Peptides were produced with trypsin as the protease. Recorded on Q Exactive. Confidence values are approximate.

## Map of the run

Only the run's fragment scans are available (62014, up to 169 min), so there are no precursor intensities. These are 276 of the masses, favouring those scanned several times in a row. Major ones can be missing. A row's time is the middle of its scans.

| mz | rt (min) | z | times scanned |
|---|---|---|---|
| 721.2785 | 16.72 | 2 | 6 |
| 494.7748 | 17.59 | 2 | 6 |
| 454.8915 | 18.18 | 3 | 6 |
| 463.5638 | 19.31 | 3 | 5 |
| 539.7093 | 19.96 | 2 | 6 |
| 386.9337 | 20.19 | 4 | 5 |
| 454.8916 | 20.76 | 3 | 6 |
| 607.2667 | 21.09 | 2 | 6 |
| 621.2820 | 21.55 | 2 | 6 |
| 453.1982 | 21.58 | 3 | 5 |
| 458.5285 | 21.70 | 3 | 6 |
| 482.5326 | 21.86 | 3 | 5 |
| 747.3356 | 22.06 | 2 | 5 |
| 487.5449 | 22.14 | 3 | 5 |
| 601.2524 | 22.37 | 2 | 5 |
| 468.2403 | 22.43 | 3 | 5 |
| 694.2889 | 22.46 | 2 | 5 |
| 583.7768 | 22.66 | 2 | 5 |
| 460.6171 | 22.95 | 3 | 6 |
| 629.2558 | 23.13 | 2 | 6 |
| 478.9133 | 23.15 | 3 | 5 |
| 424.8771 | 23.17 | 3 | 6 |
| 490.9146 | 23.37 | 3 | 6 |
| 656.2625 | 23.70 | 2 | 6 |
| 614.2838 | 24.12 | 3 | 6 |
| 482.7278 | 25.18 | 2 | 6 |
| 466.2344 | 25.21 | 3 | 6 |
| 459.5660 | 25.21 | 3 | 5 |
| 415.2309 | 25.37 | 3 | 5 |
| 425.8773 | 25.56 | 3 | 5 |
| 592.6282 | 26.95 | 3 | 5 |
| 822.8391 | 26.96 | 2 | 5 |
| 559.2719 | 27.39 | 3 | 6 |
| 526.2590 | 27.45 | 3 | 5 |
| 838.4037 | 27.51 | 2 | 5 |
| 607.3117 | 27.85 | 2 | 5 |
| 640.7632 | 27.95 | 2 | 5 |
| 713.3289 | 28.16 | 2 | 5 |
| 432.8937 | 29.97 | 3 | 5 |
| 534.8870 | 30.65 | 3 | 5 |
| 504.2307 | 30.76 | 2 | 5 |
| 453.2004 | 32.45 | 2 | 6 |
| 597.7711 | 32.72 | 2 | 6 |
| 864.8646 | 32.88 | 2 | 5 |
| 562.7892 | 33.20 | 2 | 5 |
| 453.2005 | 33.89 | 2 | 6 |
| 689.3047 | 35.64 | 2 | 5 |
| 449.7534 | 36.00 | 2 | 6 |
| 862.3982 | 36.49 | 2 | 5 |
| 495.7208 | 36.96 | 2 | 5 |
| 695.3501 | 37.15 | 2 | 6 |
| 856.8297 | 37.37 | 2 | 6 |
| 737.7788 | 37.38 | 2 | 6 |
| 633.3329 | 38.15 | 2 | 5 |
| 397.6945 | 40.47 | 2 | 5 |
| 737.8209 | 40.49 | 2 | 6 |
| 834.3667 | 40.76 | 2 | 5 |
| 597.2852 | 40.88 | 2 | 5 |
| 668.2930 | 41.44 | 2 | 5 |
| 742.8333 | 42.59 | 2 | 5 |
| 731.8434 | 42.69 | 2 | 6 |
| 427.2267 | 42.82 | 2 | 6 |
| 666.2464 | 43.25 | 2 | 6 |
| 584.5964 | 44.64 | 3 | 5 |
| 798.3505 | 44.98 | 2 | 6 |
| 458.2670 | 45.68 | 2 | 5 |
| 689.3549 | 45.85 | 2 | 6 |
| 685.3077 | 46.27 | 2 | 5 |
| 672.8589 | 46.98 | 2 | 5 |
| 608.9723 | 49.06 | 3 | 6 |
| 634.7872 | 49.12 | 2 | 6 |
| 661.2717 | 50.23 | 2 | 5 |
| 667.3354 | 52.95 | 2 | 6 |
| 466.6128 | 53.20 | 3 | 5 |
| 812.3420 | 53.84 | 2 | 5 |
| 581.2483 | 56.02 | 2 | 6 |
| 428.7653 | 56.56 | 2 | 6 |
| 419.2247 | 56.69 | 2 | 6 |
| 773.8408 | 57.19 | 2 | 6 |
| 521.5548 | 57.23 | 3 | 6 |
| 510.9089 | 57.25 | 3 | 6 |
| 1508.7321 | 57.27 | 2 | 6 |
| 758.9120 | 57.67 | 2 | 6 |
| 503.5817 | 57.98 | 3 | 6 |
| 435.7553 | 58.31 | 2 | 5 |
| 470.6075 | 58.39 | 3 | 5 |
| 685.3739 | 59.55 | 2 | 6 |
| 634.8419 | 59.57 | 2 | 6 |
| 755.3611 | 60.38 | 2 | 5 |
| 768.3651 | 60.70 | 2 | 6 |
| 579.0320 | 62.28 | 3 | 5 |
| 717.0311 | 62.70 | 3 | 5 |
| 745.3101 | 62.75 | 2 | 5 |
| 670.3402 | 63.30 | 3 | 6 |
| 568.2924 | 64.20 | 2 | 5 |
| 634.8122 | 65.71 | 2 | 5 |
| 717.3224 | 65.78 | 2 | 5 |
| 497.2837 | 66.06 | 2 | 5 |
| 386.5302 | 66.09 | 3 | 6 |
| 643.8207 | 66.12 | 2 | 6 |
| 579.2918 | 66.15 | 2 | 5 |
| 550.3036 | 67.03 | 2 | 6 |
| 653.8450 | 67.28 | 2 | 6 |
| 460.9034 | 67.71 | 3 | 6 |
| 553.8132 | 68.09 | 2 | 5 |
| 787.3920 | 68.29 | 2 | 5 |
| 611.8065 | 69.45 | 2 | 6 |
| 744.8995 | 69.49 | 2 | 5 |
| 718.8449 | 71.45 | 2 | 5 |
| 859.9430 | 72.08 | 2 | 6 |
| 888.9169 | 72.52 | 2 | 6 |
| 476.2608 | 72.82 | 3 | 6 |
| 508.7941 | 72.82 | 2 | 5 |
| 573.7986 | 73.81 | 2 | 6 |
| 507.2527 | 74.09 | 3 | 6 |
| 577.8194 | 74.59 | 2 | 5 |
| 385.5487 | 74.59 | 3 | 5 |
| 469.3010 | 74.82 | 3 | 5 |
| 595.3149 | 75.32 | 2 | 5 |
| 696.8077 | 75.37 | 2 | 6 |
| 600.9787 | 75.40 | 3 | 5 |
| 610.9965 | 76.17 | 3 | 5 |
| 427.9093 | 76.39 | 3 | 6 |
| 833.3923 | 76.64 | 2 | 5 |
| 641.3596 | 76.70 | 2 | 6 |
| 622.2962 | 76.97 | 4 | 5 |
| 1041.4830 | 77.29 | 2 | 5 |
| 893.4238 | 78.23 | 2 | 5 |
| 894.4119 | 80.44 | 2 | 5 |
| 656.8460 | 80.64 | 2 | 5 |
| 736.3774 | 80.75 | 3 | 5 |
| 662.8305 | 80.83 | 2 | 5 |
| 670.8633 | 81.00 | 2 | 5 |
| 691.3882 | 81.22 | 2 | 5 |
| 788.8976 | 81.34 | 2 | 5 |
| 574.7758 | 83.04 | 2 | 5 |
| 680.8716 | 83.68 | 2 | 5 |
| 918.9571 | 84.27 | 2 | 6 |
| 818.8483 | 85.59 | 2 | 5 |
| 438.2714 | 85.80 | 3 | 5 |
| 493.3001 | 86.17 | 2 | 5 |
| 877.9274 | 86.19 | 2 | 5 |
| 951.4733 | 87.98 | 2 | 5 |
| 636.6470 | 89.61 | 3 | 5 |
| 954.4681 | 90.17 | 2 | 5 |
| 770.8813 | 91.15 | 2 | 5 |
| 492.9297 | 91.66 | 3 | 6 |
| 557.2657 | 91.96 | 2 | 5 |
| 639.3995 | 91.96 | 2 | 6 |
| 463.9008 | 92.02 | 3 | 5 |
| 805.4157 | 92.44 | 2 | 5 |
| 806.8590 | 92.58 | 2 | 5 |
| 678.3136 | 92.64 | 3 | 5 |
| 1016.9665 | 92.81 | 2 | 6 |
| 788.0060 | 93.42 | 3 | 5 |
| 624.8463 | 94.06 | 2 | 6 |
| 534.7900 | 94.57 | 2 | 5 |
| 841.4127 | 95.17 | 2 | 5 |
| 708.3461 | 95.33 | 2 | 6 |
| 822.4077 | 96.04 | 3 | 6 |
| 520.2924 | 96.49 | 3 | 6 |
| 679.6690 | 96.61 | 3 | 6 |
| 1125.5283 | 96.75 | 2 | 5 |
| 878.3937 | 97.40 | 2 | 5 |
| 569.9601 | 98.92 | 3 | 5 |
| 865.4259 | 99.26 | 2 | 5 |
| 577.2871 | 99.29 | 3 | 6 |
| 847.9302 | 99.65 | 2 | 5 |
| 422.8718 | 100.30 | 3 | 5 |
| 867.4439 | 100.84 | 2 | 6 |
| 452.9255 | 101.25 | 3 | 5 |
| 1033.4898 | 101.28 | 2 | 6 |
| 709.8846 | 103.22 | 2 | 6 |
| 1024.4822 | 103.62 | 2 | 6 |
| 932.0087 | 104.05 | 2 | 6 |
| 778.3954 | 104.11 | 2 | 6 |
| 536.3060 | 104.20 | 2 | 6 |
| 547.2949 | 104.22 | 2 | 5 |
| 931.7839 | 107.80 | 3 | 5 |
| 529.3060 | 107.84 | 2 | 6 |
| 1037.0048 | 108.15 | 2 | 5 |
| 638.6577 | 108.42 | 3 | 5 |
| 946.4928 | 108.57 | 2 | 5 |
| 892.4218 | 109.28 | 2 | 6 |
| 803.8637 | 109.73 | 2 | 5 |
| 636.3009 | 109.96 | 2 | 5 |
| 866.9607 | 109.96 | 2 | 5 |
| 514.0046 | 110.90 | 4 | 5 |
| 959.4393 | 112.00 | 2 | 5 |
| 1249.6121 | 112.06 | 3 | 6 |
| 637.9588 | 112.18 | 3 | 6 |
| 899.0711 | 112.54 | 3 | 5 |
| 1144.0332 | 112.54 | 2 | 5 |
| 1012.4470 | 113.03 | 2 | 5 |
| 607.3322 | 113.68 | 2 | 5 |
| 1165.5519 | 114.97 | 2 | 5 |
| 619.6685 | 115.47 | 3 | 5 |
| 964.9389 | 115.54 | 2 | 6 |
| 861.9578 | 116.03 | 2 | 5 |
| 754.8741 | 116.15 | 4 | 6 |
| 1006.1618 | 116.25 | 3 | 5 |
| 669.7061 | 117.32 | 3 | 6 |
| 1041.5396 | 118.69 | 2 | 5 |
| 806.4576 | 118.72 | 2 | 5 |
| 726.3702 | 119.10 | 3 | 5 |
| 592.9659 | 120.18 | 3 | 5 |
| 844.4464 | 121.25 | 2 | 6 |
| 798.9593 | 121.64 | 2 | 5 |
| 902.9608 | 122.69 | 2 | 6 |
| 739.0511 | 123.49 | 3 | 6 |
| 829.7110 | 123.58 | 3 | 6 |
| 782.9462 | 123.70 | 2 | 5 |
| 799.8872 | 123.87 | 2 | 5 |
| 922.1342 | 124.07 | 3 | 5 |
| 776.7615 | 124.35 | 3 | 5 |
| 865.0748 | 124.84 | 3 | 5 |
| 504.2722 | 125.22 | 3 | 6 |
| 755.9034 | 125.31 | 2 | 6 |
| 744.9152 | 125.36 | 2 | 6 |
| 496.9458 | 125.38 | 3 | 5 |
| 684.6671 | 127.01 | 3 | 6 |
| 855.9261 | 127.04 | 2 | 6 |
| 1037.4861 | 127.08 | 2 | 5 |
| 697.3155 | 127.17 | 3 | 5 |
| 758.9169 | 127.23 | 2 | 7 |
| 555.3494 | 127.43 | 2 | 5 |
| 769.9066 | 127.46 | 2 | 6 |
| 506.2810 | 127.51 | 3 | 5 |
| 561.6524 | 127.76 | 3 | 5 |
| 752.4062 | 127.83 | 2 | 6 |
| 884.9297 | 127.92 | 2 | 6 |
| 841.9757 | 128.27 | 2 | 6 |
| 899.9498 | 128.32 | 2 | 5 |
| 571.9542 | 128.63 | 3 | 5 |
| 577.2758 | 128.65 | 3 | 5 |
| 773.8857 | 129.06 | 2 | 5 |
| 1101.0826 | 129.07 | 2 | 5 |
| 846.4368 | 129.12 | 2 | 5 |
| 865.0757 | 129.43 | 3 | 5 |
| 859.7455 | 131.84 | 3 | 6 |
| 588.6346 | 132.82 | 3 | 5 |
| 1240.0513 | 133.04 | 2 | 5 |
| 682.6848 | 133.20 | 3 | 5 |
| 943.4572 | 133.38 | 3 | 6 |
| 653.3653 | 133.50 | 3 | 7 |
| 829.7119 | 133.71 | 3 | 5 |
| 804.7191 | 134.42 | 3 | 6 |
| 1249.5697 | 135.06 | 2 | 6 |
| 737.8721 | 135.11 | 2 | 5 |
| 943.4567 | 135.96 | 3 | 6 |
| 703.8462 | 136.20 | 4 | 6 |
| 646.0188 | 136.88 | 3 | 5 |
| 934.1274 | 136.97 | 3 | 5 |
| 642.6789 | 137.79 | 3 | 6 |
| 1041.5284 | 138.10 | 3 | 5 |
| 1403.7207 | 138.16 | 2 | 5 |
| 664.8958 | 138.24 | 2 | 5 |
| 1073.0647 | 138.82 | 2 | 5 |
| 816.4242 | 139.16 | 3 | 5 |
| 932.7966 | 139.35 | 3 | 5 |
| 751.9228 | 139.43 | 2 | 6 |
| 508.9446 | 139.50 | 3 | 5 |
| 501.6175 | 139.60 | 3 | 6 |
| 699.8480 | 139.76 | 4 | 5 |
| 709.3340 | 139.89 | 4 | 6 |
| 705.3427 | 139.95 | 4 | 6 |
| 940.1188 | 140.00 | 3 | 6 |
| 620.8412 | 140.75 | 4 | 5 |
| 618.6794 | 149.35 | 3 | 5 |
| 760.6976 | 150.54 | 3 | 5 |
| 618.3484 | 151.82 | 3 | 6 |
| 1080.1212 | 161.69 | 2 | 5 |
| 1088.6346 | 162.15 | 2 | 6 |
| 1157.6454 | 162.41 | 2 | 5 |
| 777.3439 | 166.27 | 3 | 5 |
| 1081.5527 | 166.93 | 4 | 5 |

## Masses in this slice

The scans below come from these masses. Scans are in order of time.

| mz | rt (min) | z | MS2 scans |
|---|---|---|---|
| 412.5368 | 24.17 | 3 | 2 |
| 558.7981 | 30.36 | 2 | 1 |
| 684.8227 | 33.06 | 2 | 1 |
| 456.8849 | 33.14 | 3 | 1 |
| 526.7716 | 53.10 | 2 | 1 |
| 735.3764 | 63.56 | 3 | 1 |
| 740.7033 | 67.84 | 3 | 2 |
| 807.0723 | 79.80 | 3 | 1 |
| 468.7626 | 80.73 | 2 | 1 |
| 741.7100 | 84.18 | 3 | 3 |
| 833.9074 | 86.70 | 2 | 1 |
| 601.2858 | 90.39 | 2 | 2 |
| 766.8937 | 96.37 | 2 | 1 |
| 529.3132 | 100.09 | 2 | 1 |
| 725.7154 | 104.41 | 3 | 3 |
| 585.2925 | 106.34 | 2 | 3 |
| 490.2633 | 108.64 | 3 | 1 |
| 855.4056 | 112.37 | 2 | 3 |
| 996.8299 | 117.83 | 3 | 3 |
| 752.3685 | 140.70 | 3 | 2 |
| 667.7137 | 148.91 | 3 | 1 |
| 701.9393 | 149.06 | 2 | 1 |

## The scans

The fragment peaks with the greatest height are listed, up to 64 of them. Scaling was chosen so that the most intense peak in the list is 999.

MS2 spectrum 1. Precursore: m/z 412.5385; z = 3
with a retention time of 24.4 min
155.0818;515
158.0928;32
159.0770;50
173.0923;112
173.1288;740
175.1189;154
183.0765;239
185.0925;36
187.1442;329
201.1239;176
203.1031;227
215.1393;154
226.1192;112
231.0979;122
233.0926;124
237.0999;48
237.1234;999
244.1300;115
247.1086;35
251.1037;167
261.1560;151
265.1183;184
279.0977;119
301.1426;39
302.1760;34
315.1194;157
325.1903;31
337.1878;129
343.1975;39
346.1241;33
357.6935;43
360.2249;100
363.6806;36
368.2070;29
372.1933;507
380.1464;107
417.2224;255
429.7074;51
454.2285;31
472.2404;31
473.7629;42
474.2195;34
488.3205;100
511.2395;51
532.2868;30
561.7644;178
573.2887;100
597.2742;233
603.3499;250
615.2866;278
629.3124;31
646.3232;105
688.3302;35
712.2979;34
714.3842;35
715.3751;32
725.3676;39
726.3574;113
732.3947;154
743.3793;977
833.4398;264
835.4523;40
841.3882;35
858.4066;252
Peptide candidates: unknown

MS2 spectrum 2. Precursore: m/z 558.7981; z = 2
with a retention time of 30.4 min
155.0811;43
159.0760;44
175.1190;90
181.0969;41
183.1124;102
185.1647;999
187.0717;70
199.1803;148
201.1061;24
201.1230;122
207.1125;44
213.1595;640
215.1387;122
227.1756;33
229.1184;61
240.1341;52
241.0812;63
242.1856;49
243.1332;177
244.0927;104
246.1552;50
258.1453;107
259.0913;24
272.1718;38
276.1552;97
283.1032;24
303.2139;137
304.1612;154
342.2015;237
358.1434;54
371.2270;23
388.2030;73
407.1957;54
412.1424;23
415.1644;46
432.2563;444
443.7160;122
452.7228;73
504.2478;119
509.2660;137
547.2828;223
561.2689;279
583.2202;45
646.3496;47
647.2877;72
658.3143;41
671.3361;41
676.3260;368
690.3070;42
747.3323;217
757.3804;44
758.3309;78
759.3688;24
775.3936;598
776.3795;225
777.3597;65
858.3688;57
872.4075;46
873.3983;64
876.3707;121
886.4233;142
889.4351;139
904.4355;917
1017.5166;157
Peptide candidates: {"VLEVEDERK": 0.99}
Ions assigned: 185.1647 -> a2 | 201.1230 -> EV-CO internal | 213.1595 -> b2 | 215.1387 -> LE-CO internal | 229.1184 -> EV internal | 243.1332 -> LE internal | 303.2139 -> y2 | 342.2015 -> b3 | 388.2030 -> y6++ | 432.2563 -> y3 | 443.7160 -> y7-H2O++ | 452.7228 -> y7++ | 509.2660 -> y8++ | 547.2828 -> y4 | 658.3143 -> y5-H2O | 676.3260 -> y5 | 757.3804 -> y6-H2O | 775.3936 -> y6 | 886.4233 -> y7-H2O | 904.4355 -> y7 | 1017.5166 -> y8

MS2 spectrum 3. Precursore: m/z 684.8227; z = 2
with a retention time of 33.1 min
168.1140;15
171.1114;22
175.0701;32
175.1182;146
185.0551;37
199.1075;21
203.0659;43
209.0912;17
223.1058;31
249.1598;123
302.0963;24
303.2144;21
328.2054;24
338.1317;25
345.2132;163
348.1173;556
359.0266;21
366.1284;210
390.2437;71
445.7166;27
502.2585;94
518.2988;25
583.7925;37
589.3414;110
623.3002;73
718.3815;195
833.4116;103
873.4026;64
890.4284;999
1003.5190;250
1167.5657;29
Peptide candidates: {"DSYIGDEAQSKR": 0.99}
Ions assigned: 171.1114 -> IG internal | 175.0701 -> a2 | 175.1182 -> y1 | 185.0551 -> b2-H2O | 203.0659 -> b2 | 302.0963 -> GDE internal | 303.2144 -> y2 | 338.1317 -> a3 | 348.1173 -> b3-H2O | 366.1284 -> b3 | 390.2437 -> y3 | 445.7166 -> y8++ | 502.2585 -> y9++ | 518.2988 -> y4 | 583.7925 -> y10++ | 589.3414 -> y5 | 718.3815 -> y6 | 833.4116 -> y7 | 873.4026 -> y8-NH3 | 890.4284 -> y8 | 1003.5190 -> y9

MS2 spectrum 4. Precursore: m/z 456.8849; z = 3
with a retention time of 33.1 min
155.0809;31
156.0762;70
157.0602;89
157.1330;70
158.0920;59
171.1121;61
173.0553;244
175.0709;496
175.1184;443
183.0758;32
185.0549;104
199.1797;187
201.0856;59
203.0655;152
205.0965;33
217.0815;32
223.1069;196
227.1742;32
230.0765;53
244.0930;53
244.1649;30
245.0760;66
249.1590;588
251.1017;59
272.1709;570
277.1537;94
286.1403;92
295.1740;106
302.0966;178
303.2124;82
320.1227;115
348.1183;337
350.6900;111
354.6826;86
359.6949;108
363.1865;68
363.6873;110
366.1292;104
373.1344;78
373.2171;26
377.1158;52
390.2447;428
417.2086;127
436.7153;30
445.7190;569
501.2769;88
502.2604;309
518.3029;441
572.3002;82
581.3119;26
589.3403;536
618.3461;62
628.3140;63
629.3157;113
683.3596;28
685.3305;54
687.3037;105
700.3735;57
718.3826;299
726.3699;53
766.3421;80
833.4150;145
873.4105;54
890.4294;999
The same neutral mass as scan 3, in a different charge state and at about the same time. Shared peaks include scan 3's y3, y4, y5, y6, y7, y8, y8++ and y9++.
Peptide candidates: {"DSYIGDEAQSKR": 0.99}
Ions assigned: 158.0920 -> y1-NH3 | 171.1121 -> IG internal | 173.0553 -> GD internal | 175.0709 -> a2 | 175.1184 -> y1 | 183.0758 -> EA-H2O internal | 185.0549 -> b2-H2O | 201.0856 -> EA internal | 203.0655 -> b2 | 217.0815 -> DE-CO internal | 223.1069 -> SY-CO internal | 245.0760 -> DE internal | 249.1590 -> YI-CO internal | 251.1017 -> SY internal | 277.1537 -> YI internal | 286.1403 -> IGD internal | 295.1740 -> y5++ | 302.0966 -> GDE internal | 303.2124 -> y2 | 348.1183 -> b3-H2O | 350.6900 -> y6-H2O++ | 359.6949 -> y6++ | 366.1292 -> b3 | 373.1344 -> GDEA internal | 373.2171 -> y3-NH3 | 390.2447 -> y3 | 417.2086 -> y7++ | 436.7153 -> y8-H2O++ | 445.7190 -> y8++ | 501.2769 -> y4-NH3 | 502.2604 -> y9++ | 518.3029 -> y4 | 589.3403 -> y5 | 700.3735 -> y6-H2O | 718.3826 -> y6 | 833.4150 -> y7 | 873.4105 -> y8-NH3 | 890.4294 -> y8

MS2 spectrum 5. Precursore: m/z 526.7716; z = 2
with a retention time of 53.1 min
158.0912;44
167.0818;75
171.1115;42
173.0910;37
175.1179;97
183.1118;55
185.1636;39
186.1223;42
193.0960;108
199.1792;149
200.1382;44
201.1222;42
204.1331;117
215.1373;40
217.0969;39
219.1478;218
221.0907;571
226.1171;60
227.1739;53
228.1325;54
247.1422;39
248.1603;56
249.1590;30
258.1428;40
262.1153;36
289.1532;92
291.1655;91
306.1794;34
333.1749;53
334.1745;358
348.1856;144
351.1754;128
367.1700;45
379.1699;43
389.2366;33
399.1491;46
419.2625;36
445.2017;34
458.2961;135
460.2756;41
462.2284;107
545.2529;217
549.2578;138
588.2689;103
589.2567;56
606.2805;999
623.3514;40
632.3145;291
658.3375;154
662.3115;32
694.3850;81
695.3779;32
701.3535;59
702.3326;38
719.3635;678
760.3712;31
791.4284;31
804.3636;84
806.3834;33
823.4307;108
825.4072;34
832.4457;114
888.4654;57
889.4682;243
Peptide candidates: {"YGLIGSNGSGK": 0.99}
Ions assigned: 171.1115 -> GL internal | 186.1223 -> y2-H2O | 193.0960 -> a2 | 199.1792 -> LI-CO internal | 204.1331 -> y2 | 221.0907 -> b2 | 227.1739 -> LI internal | 258.1428 -> IGS internal | 291.1655 -> y3 | 306.1794 -> a3 | 334.1745 -> b3 | 348.1856 -> y4 | 445.2017 -> y5-NH3 | 462.2284 -> y5 | 549.2578 -> y6 | 588.2689 -> y7-H2O | 589.2567 -> y7-NH3 | 606.2805 -> y7 | 701.3535 -> y8-H2O | 702.3326 -> y8-NH3 | 719.3635 -> y8 | 832.4457 -> y9 | 889.4682 -> y10

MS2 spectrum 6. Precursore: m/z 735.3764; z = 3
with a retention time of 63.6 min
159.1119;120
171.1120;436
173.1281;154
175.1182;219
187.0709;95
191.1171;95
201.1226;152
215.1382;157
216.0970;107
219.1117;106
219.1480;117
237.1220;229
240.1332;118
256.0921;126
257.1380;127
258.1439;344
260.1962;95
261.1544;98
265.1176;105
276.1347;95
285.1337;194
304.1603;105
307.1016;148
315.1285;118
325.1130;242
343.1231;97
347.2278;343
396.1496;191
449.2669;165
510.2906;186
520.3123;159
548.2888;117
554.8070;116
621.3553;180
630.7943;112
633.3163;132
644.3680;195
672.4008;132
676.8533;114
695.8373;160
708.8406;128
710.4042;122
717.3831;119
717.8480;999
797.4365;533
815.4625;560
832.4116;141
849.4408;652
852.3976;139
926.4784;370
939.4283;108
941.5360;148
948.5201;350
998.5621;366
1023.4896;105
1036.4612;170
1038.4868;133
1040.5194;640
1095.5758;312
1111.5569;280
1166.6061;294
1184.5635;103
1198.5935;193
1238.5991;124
Peptide candidates: {"AVSIMKAC[+47.9847]SVAFVNNTASSKK": 0.80, "none of these": 0.20}
Ions assigned: 171.1120 -> b2 | 240.1332 -> b3-H2O | 258.1439 -> b3 | 449.2669 -> y4 | 520.3123 -> y5 | 548.2888 -> y10++ | 621.3553 -> y6 | 676.8533 -> y13++ | 717.3831 -> y7-H2O | 832.4116 -> y8-NH3 | 849.4408 -> y8 | 852.3976 -> b8 | 939.4283 -> b9 | 948.5201 -> y9 | 1038.4868 -> b10 | 1095.5758 -> y10 | 1166.6061 -> y11 | 1238.5991 -> b12-H2O

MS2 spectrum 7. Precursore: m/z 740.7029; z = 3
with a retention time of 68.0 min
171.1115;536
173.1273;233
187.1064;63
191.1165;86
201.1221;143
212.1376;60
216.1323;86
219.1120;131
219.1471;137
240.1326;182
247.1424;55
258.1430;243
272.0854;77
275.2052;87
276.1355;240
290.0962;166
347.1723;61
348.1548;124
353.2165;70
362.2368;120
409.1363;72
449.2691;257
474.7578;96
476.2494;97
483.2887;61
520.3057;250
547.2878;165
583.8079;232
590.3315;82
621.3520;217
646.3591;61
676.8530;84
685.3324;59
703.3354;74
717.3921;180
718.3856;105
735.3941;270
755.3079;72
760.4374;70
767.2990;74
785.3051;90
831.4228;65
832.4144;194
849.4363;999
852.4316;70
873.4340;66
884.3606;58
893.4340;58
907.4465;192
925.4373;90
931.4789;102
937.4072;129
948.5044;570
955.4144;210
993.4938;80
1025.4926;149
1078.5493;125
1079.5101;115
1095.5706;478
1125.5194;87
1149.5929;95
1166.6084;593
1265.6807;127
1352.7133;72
Peptide candidates: {"AVSIM[+15.9949]KAC[+47.9847]SVAFVNNTASSKK": 0.90}
Ions assigned: 171.1115 -> b2 | 173.1273 -> SI-CO internal | 187.1064 -> VS internal | 191.1165 -> AF-CO internal | 201.1221 -> SI internal | 216.1323 -> y4-H2O++ | 219.1120 -> AF internal | 219.1471 -> FV-CO internal | 240.1326 -> b3-H2O | 247.1424 -> FV internal | 258.1430 -> b3 | 275.2052 -> y2 | 276.1355 -> M[+15.9949]K internal | 347.1723 -> M[+15.9949]KA internal | 348.1548 -> SIM[+15.9949] internal | 353.2165 -> b4-H2O | 362.2368 -> y3 | 409.1363 -> AC[+47.9847]SV internal | 449.2691 -> y4 | 474.7578 -> y9++ | 476.2494 -> SIM[+15.9949]K internal | 520.3057 -> y5 | 583.8079 -> y11++ | 621.3520 -> y6 | 646.3591 -> b6 | 676.8530 -> y13++ | 717.3921 -> b7 | 735.3941 -> y7 | 831.4228 -> y8-H2O | 832.4144 -> y8-NH3 | 849.4363 -> y8 | 893.4340 -> y17-CH4SO++ | 925.4373 -> y17++ | 931.4789 -> y9-NH3 | 937.4072 -> b9-H2O | 948.5044 -> y9 | 955.4144 -> b9 | 993.4938 -> y19-CH4SO++ | 1025.4926 -> y19++ | 1078.5493 -> y10-NH3 | 1095.5706 -> y10 | 1125.5194 -> b11 | 1166.6084 -> y11 | 1265.6807 -> y12 | 1352.7133 -> y13

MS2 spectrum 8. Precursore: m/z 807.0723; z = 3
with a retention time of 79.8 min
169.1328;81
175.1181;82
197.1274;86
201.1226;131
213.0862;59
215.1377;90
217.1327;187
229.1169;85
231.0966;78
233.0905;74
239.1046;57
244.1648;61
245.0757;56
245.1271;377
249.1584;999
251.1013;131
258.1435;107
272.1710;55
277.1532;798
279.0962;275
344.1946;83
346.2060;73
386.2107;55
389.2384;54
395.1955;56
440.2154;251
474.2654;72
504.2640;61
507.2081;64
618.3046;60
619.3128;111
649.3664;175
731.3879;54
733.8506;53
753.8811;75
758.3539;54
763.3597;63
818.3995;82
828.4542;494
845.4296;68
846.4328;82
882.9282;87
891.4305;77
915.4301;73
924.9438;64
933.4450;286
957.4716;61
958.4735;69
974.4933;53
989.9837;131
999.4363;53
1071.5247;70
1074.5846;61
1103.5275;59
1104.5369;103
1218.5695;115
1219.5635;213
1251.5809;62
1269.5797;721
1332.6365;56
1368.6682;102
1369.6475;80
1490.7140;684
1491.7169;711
Peptide candidates: {"YLYLTEDDYKALPEGTVQATK via the M+1 peak": 0.65, "none of these": 0.35}
Ions assigned: 249.1584 -> a2 | 258.1435 -> GTV internal | 277.1532 -> b2 | 440.2154 -> b3 | 818.3995 -> y15++ | 882.9282 -> y16++ | 924.9438 -> y17-NH3++ | 933.4450 -> y17++ | 989.9837 -> y18++ | 1071.5247 -> y19++

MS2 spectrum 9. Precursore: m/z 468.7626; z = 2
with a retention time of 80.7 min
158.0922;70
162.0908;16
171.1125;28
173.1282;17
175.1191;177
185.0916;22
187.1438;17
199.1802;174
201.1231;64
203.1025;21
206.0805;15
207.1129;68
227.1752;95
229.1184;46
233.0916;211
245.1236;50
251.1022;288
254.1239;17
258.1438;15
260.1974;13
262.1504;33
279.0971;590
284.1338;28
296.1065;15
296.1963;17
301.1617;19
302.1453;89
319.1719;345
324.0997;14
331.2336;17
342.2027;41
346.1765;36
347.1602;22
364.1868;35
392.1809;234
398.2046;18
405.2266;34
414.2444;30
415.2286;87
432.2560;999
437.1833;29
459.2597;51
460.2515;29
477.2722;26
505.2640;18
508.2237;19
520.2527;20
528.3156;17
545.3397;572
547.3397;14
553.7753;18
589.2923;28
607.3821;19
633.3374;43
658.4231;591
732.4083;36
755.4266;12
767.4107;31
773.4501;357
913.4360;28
Peptide candidates: {"YDLILGSR": 0.99}
Ions assigned: 158.0922 -> y1-NH3 | 171.1125 -> LG internal | 175.1191 -> y1 | 199.1802 -> LI-CO internal | 201.1231 -> DL-CO internal | 227.1752 -> LI internal | 229.1184 -> DL internal | 245.1236 -> y2-NH3 | 251.1022 -> a2 | 258.1438 -> LGS internal | 262.1504 -> y2 | 279.0971 -> b2 | 301.1617 -> y3-H2O | 302.1453 -> y3-NH3 | 319.1719 -> y3 | 342.2027 -> DLI internal | 364.1868 -> a3 | 392.1809 -> b3 | 414.2444 -> y4-H2O | 415.2286 -> y4-NH3 | 432.2560 -> y4 | 460.2515 -> precursor-NH3++ | 477.2722 -> a4 | 505.2640 -> b4 | 528.3156 -> y5-NH3 | 545.3397 -> y5 | 658.4231 -> y6 | 773.4501 -> y7

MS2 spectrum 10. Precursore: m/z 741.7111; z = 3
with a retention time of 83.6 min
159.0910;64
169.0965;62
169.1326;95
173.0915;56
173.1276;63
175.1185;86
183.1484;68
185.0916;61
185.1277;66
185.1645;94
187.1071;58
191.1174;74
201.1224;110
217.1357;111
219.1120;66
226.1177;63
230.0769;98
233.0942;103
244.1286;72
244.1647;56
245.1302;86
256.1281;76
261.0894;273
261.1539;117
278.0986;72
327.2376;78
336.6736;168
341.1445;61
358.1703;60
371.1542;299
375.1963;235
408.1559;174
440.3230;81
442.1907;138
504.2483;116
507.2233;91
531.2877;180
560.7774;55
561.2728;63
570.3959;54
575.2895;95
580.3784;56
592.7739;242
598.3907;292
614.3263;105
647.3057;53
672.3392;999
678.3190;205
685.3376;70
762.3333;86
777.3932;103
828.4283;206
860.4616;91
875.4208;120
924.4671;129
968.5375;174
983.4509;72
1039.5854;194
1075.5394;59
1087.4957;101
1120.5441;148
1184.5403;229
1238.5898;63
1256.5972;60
Peptide candidates: {"KVVISAPSADAPM[+31.9898]FVM[+15.9949]GVNNK": 0.90}
Ions assigned: 244.1286 -> y2-NH3 | 256.1281 -> SAP internal | 261.1539 -> y2 | 327.2376 -> b3 | 358.1703 -> y3-NH3 | 371.1542 -> PSAD internal | 375.1963 -> y3 | 408.1559 -> PM[+31.9898]F internal | 440.3230 -> b4 | 442.1907 -> PSADA internal | 507.2233 -> PM[+31.9898]FV internal | 531.2877 -> y5 | 560.7774 -> y10-CH4SO++ | 570.3959 -> a6 | 580.3784 -> b6-H2O | 592.7739 -> y10++ | 598.3907 -> b6 | 614.3263 -> y6-CH4SO | 678.3190 -> y6 | 777.3932 -> y7 | 860.4616 -> y8-CH4SO | 875.4208 -> b17++ | 924.4671 -> y8 | 968.5375 -> b10 | 1039.5854 -> b11 | 1087.4957 -> y9 | 1120.5441 -> y10-CH4SO | 1184.5403 -> y10

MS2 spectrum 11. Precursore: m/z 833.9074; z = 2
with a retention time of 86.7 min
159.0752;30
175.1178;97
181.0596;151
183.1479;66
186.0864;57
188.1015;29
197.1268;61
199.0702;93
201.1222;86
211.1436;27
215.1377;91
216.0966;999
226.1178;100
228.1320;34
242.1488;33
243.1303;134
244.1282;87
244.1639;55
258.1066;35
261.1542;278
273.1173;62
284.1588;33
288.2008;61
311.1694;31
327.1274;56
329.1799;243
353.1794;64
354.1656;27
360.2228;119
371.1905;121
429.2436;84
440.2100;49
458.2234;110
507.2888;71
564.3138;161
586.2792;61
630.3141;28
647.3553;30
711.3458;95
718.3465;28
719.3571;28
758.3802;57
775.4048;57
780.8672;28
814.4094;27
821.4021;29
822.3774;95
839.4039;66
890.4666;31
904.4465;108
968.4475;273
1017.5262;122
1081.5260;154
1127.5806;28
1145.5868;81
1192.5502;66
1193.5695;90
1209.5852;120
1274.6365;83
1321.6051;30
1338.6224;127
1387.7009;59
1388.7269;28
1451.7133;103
Peptide candidates: no reliable match

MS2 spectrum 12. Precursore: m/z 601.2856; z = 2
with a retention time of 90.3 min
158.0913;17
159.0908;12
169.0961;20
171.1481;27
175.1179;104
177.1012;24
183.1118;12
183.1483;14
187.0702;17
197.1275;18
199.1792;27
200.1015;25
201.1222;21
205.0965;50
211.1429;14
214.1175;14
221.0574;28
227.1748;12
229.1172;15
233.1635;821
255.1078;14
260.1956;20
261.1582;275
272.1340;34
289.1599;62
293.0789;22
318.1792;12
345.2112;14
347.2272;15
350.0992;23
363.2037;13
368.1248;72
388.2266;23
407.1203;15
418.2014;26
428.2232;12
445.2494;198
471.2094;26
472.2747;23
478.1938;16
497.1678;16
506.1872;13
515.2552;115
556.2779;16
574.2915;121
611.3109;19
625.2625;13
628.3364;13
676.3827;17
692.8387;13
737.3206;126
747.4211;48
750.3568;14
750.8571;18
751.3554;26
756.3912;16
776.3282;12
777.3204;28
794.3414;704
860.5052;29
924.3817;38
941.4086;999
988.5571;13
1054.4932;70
Peptide candidates: {"FLFGM[+31.9898]EGVNR": 0.90}
Ions assigned: 158.0913 -> y1-NH3 | 175.1179 -> y1 | 177.1012 -> FG-CO internal | 187.0702 -> EG internal | 205.0965 -> FG internal | 214.1175 -> VN internal | 221.0574 -> GM[+31.9898] internal | 233.1635 -> a2 | 261.1582 -> b2 | 272.1340 -> y2-NH3 | 289.1599 -> y2 | 293.0789 -> M[+31.9898]E internal | 318.1792 -> LFG internal | 350.0992 -> GM[+31.9898]E internal | 368.1248 -> FGM[+31.9898] internal | 388.2266 -> y3 | 407.1203 -> GM[+31.9898]EG internal | 428.2232 -> y4-NH3 | 445.2494 -> y4 | 471.2094 -> y8++ | 497.1678 -> FGM[+31.9898]E internal | 556.2779 -> y5-H2O | 574.2915 -> y5 | 737.3206 -> y6 | 776.3282 -> y7-H2O | 777.3204 -> y7-NH3 | 794.3414 -> y7 | 924.3817 -> y8-NH3 | 941.4086 -> y8 | 1054.4932 -> y9

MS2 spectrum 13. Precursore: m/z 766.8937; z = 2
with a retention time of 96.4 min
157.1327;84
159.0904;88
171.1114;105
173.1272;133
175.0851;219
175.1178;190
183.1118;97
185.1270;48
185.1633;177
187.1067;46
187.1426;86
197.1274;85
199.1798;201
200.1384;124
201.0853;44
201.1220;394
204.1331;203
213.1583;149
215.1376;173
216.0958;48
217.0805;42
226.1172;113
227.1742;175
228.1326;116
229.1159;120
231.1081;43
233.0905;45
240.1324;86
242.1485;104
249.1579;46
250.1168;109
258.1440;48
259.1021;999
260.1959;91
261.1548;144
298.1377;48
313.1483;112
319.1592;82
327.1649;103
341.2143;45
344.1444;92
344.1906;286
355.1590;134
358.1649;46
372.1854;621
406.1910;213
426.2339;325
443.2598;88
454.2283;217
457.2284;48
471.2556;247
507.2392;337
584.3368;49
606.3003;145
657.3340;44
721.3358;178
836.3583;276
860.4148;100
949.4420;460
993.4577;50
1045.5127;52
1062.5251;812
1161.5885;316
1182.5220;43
Peptide candidates: {"AGELVIIDEVSSDGK via the M+1 peak": 0.98}
Ions assigned: 187.1067 -> y2-NH3 | 204.1331 -> y2 | 319.1592 -> y3 | 344.1444 -> DEV internal | 406.1910 -> y4 | 457.2284 -> IDEV internal | 721.3358 -> y7 | 836.3583 -> y8 | 949.4420 -> y9 | 1062.5251 -> y10 | 1161.5885 -> y11

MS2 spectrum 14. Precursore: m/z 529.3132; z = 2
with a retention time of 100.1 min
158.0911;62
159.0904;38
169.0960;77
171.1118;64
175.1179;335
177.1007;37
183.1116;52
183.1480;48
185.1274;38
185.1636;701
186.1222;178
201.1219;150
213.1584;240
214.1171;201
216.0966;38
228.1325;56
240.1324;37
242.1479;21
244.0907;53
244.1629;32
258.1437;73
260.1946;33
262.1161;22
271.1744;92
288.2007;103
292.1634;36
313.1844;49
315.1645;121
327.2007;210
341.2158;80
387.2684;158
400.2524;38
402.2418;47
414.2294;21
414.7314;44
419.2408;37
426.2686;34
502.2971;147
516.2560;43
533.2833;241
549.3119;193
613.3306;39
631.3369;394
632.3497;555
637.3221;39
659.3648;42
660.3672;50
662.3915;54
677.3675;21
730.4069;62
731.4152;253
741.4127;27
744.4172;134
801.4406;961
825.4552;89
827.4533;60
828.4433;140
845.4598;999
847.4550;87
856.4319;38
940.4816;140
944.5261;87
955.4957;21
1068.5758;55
Peptide candidates: {"LVNVVNMIR": 0.99}
Ions assigned: 158.0911 -> y1-NH3 | 175.1179 -> y1 | 185.1636 -> a2 | 186.1222 -> VN-CO internal | 213.1584 -> b2 | 214.1171 -> VN internal | 271.1744 -> y2-NH3 | 288.2007 -> y2 | 313.1844 -> VNV internal | 327.2007 -> b3 | 419.2408 -> y3 | 426.2686 -> b4 | 516.2560 -> y4-NH3 | 533.2833 -> y4 | 632.3497 -> y5 | 731.4152 -> y6 | 845.4598 -> y7 | 944.5261 -> y8

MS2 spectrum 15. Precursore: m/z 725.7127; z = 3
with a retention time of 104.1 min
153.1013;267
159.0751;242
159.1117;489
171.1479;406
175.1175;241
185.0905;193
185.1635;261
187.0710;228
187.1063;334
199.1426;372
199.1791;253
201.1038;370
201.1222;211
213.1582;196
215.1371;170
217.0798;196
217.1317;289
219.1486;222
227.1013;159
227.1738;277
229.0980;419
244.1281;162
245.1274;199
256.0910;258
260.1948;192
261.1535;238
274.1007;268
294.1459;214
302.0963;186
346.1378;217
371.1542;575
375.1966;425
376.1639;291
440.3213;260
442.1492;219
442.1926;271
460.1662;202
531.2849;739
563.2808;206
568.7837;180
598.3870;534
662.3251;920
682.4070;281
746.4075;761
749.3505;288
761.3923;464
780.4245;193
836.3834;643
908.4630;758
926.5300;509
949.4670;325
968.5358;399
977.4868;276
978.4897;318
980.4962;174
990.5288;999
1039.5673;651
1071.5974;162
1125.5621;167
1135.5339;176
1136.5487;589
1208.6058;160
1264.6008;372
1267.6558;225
Against scan 10, this peptide measures about 48.00 Da lighter. Shared peaks include scan 10's b4, b6, b10, b11, y2, y3 and y5. Shifted by that mass, divided by the ion's charge: scan 10's y10 to 1136.5487, y10++ to 568.7837.
Peptide candidates: {"KVVISAPSADAPMFVMGVNNK": 0.99}
Ions assigned: 244.1281 -> y2-NH3 | 256.0910 -> SAD-H2O internal | 261.1535 -> y2 | 274.1007 -> SAD internal | 371.1542 -> PSAD internal | 375.1966 -> y3 | 376.1639 -> PMF internal | 440.3213 -> b4 | 442.1926 -> PSADA internal | 531.2849 -> y5 | 568.7837 -> y10++ | 598.3870 -> b6 | 662.3251 -> y6 | 761.3923 -> y7 | 908.4630 -> y8 | 949.4670 -> b19-NH3++ | 968.5358 -> b10 | 1039.5673 -> b11 | 1136.5487 -> y10 | 1267.6558 -> b13

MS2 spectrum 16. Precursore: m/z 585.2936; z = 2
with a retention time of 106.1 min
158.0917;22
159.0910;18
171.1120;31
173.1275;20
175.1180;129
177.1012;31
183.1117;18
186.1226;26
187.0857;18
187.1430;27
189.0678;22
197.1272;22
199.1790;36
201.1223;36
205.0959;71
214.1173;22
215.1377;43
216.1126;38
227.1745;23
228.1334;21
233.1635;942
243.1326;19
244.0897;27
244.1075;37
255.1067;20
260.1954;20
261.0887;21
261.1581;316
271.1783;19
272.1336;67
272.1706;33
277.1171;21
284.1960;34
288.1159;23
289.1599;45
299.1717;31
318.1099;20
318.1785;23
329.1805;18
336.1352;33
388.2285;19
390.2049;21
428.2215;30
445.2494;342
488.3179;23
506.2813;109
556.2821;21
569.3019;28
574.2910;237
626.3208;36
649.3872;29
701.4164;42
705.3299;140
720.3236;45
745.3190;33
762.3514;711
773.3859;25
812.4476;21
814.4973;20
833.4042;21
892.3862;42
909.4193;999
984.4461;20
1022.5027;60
Against scan 12, the neutral mass is about 31.98 Da lighter. Recurring here: scan 12's b2, y1, y2, y3, y4 and y5. Shifted by that mass: that scan's y6 to 705.3299, y7 to 762.3514, y8 to 909.4193, y9 to 1022.5027.
Peptide candidates: {"FLFGMEGVNR": 0.99}
Ions assigned: 158.0917 -> y1-NH3 | 175.1180 -> y1 | 177.1012 -> FG-CO internal | 186.1226 -> VN-CO internal | 189.0678 -> GM internal | 205.0959 -> FG internal | 214.1173 -> VN internal | 233.1635 -> a2 | 261.0887 -> ME internal | 261.1581 -> b2 | 272.1336 -> y2-NH3 | 289.1599 -> y2 | 318.1099 -> GME internal | 318.1785 -> LFG internal | 336.1352 -> FGM internal | 388.2285 -> y3 | 428.2215 -> y4-NH3 | 445.2494 -> y4 | 556.2821 -> y5-H2O | 574.2910 -> y5 | 705.3299 -> y6 | 745.3190 -> y7-NH3 | 762.3514 -> y7 | 892.3862 -> y8-NH3 | 909.4193 -> y8 | 1022.5027 -> y9

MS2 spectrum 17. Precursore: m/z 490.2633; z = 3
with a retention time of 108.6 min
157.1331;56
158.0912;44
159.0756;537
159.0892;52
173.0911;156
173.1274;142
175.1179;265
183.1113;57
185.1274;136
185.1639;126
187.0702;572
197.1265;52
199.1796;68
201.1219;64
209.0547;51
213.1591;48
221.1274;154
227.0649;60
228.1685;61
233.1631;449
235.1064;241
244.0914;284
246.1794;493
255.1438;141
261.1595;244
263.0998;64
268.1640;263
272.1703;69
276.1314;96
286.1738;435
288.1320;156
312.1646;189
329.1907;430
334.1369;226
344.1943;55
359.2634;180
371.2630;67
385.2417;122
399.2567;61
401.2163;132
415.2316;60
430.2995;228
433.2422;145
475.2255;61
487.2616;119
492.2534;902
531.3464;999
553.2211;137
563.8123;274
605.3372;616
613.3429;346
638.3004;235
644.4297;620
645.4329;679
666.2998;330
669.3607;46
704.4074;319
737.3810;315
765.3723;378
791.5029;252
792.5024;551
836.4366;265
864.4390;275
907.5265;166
Peptide candidates: unidentified

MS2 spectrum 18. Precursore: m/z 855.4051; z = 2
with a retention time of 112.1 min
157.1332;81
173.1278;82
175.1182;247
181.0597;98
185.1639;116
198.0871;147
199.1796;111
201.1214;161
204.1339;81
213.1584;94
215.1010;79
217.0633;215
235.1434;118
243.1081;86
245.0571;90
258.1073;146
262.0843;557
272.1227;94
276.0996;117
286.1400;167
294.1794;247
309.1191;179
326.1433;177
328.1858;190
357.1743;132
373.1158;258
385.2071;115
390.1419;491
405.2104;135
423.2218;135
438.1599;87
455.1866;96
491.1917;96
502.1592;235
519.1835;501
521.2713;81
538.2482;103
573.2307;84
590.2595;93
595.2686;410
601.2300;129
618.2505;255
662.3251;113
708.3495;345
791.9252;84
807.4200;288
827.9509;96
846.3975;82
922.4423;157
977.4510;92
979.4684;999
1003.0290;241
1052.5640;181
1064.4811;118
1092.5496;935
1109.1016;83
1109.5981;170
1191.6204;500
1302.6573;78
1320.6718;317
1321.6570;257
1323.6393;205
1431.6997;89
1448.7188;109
Peptide candidates: {"MNQEVQGDVLGDEFK via the M+1 peak": 0.80, "MN[+0.9840]QEVQGDVLGDEFK": 0.10}
The 1 Da shift has two readings: isotope or deamidation.
Ions assigned (first sequence): 272.1227 -> GDV internal | 286.1400 -> LGD internal | 294.1794 -> y2 | 328.1858 -> DVL internal | 357.1743 -> QEV internal | 385.2071 -> GDVL internal | 405.2104 -> y3-H2O | 423.2218 -> y3 | 538.2482 -> y4 | 595.2686 -> y5 | 708.3495 -> y6 | 807.4200 -> y7 | 922.4423 -> y8 | 979.4684 -> y9

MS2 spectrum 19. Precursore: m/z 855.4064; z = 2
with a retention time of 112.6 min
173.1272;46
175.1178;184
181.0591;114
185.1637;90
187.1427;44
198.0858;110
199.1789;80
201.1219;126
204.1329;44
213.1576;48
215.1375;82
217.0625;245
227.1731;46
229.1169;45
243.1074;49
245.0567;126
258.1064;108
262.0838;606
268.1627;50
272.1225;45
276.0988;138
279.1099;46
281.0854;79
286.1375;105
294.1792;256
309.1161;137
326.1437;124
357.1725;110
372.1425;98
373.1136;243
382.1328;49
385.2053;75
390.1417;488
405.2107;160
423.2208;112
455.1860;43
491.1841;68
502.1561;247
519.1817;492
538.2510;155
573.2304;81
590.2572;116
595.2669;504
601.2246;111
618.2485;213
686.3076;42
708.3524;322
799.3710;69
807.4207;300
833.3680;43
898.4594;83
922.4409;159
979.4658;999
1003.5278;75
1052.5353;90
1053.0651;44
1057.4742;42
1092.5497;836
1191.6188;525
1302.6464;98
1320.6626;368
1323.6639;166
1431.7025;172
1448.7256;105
Peptide candidates: {"MNQEVQGDVLGDEFK via the M+1 peak": 0.75, "MN[+0.9840]QEVQGDVLGDEFK": 0.10}
The 1 Da shift has two readings: isotope or deamidation.
Ions assigned (first sequence): 272.1225 -> GDV internal | 286.1375 -> LGD internal | 294.1792 -> y2 | 357.1725 -> QEV internal | 385.2053 -> GDVL internal | 405.2107 -> y3-H2O | 423.2208 -> y3 | 538.2510 -> y4 | 595.2669 -> y5 | 708.3524 -> y6 | 807.4207 -> y7 | 922.4409 -> y8 | 979.4658 -> y9

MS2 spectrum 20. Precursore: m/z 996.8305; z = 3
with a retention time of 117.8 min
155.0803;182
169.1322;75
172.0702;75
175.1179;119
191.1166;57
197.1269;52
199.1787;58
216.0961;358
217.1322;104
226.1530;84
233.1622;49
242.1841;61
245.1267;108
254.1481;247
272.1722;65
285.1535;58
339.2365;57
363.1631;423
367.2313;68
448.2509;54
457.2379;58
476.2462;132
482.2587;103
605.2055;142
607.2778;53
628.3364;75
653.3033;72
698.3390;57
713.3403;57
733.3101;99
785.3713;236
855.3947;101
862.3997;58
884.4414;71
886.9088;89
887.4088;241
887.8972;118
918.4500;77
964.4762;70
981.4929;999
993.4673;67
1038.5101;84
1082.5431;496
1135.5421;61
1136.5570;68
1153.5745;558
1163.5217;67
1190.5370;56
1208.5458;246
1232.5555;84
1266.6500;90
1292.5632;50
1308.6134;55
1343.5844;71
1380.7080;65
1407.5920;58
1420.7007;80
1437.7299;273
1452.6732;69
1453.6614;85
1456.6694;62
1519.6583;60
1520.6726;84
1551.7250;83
Peptide candidates: {"SQFIKPYNDDPFVGNLATPVSTSSFTR": 0.99}
Ions assigned: 169.1322 -> PV-CO internal | 172.0702 -> GN internal | 175.1179 -> y1 | 197.1269 -> PV internal | 216.0961 -> b2 | 217.1322 -> PF-CO internal | 226.1530 -> KP internal | 242.1841 -> IK internal | 245.1267 -> PF internal | 285.1535 -> GNL internal | 339.2365 -> IKP internal | 363.1631 -> b3 | 448.2509 -> a4 | 476.2462 -> b4 | 628.3364 -> PFVGNL internal | 653.3033 -> b11++ | 698.3390 -> y6 | 785.3713 -> y7 | 884.4414 -> y8 | 918.4500 -> b16++ | 964.4762 -> y9-NH3 | 981.4929 -> y9 | 1082.5431 -> y10 | 1135.5421 -> y21-H2O++ | 1136.5570 -> y11-NH3 | 1153.5745 -> y11 | 1190.5370 -> b10-H2O | 1208.5458 -> b10 | 1266.6500 -> y12 | 1380.7080 -> y13 | 1420.7007 -> y14-NH3 | 1437.7299 -> y14 | 1452.6732 -> b12 | 1551.7250 -> b13

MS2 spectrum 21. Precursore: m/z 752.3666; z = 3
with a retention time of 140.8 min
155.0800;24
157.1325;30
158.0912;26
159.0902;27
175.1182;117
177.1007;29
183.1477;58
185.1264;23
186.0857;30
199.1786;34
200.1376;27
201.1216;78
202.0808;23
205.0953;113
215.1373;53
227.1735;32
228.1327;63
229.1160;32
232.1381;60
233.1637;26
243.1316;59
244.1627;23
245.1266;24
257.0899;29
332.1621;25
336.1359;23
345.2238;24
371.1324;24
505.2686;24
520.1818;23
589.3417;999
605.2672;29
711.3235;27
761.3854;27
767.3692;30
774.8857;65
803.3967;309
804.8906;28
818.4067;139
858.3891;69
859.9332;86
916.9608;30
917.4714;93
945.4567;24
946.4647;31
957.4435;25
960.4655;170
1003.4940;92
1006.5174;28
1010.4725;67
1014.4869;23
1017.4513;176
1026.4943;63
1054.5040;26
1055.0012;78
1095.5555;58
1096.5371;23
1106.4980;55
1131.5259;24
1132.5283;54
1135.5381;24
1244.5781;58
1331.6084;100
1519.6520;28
Peptide candidates: no confident match

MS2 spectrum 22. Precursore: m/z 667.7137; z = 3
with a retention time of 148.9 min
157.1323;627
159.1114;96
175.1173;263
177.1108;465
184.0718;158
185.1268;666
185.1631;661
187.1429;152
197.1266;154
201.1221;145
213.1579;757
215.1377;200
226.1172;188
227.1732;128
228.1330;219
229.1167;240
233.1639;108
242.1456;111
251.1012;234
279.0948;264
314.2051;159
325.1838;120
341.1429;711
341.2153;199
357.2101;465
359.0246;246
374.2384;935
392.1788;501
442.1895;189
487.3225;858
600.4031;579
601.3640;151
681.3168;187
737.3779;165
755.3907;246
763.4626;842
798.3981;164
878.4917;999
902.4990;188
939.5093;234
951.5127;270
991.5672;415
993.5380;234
Peptide candidates: {"VLTPQDTLAAIDYLINLK": 0.99}
Ions assigned: 157.1323 -> LA-CO internal | 185.1268 -> LA internal | 185.1631 -> a2 | 187.1429 -> LT-CO internal | 197.1266 -> LT-H2O internal | 201.1221 -> ID-CO internal | 213.1579 -> b2 | 215.1377 -> LT internal | 226.1172 -> PQ internal | 227.1732 -> LI internal | 228.1330 -> IN internal | 229.1167 -> ID internal | 251.1012 -> DY-CO internal | 279.0948 -> DY internal | 314.2051 -> b3 | 341.1429 -> PQD internal | 341.2153 -> LIN internal | 357.2101 -> y3-NH3 | 374.2384 -> y3 | 392.1788 -> IDY internal | 442.1895 -> TPQD internal | 487.3225 -> y4 | 600.4031 -> y5 | 737.3779 -> b7-H2O | 755.3907 -> b7 | 763.4626 -> y6 | 878.4917 -> y7 | 939.5093 -> b9 | 951.5127 -> y17++ | 991.5672 -> y8

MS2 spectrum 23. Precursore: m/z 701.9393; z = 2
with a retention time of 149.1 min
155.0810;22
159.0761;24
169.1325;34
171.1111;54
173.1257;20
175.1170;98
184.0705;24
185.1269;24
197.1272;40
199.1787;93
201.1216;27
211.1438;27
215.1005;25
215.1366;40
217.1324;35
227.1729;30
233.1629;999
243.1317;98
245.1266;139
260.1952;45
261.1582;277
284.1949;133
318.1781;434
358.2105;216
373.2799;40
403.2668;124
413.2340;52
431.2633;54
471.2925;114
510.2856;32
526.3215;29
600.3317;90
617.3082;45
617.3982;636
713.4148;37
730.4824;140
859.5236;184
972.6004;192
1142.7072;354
Peptide candidates: {"FIGLLELPFLLK": 0.99}
Ions assigned: 171.1111 -> IG internal | 199.1787 -> LL-CO internal | 211.1438 -> LP internal | 215.1366 -> LE-CO internal | 217.1324 -> PF-CO internal | 227.1729 -> LL internal | 233.1629 -> a2 | 243.1317 -> LE internal | 245.1266 -> PF internal | 260.1952 -> y2 | 261.1582 -> b2 | 284.1949 -> IGL internal | 318.1781 -> b3 | 358.2105 -> LPF internal | 373.2799 -> y3 | 403.2668 -> a4 | 413.2340 -> GLLE internal | 431.2633 -> b4 | 471.2925 -> LPFL internal | 617.3982 -> y5 | 730.4824 -> y6 | 859.5236 -> y7 | 972.6004 -> y8 | 1142.7072 -> y10

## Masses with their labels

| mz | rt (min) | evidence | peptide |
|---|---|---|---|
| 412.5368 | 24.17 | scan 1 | unlabelled |
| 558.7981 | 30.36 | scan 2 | VLEVEDERK |
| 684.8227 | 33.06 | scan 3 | DSYIGDEAQSKR |
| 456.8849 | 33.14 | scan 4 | DSYIGDEAQSKR |
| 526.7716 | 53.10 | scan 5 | YGLIGSNGSGK |
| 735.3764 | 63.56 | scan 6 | AVSIMKAC[+47.9847]SVAFVNNTASSKK (uncertain) |
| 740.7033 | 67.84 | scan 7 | AVSIM[+15.9949]KAC[+47.9847]SVAFVNNTASSKK |
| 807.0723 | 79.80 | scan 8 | YLYLTEDDYKALPEGTVQATK via the M+1 peak (uncertain) |
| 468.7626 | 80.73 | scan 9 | YDLILGSR |
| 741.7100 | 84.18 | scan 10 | KVVISAPSADAPM[+31.9898]FVM[+15.9949]GVNNK |
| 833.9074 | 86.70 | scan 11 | unlabelled |
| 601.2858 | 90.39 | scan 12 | FLFGM[+31.9898]EGVNR |
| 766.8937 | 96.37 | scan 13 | AGELVIIDEVSSDGK via the M+1 peak |
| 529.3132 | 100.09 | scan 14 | LVNVVNMIR |
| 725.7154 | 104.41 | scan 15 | KVVISAPSADAPMFVMGVNNK |
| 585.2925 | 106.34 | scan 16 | FLFGMEGVNR |
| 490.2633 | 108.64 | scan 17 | unlabelled |
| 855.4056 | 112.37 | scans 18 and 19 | MNQEVQGDVLGDEFK via the M+1 peak (uncertain) |
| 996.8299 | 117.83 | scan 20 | SQFIKPYNDDPFVGNLATPVSTSSFTR |
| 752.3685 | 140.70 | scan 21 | unlabelled |
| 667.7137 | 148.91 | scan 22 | VLTPQDTLAAIDYLINLK |
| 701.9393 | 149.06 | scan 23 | FIGLLELPFLLK |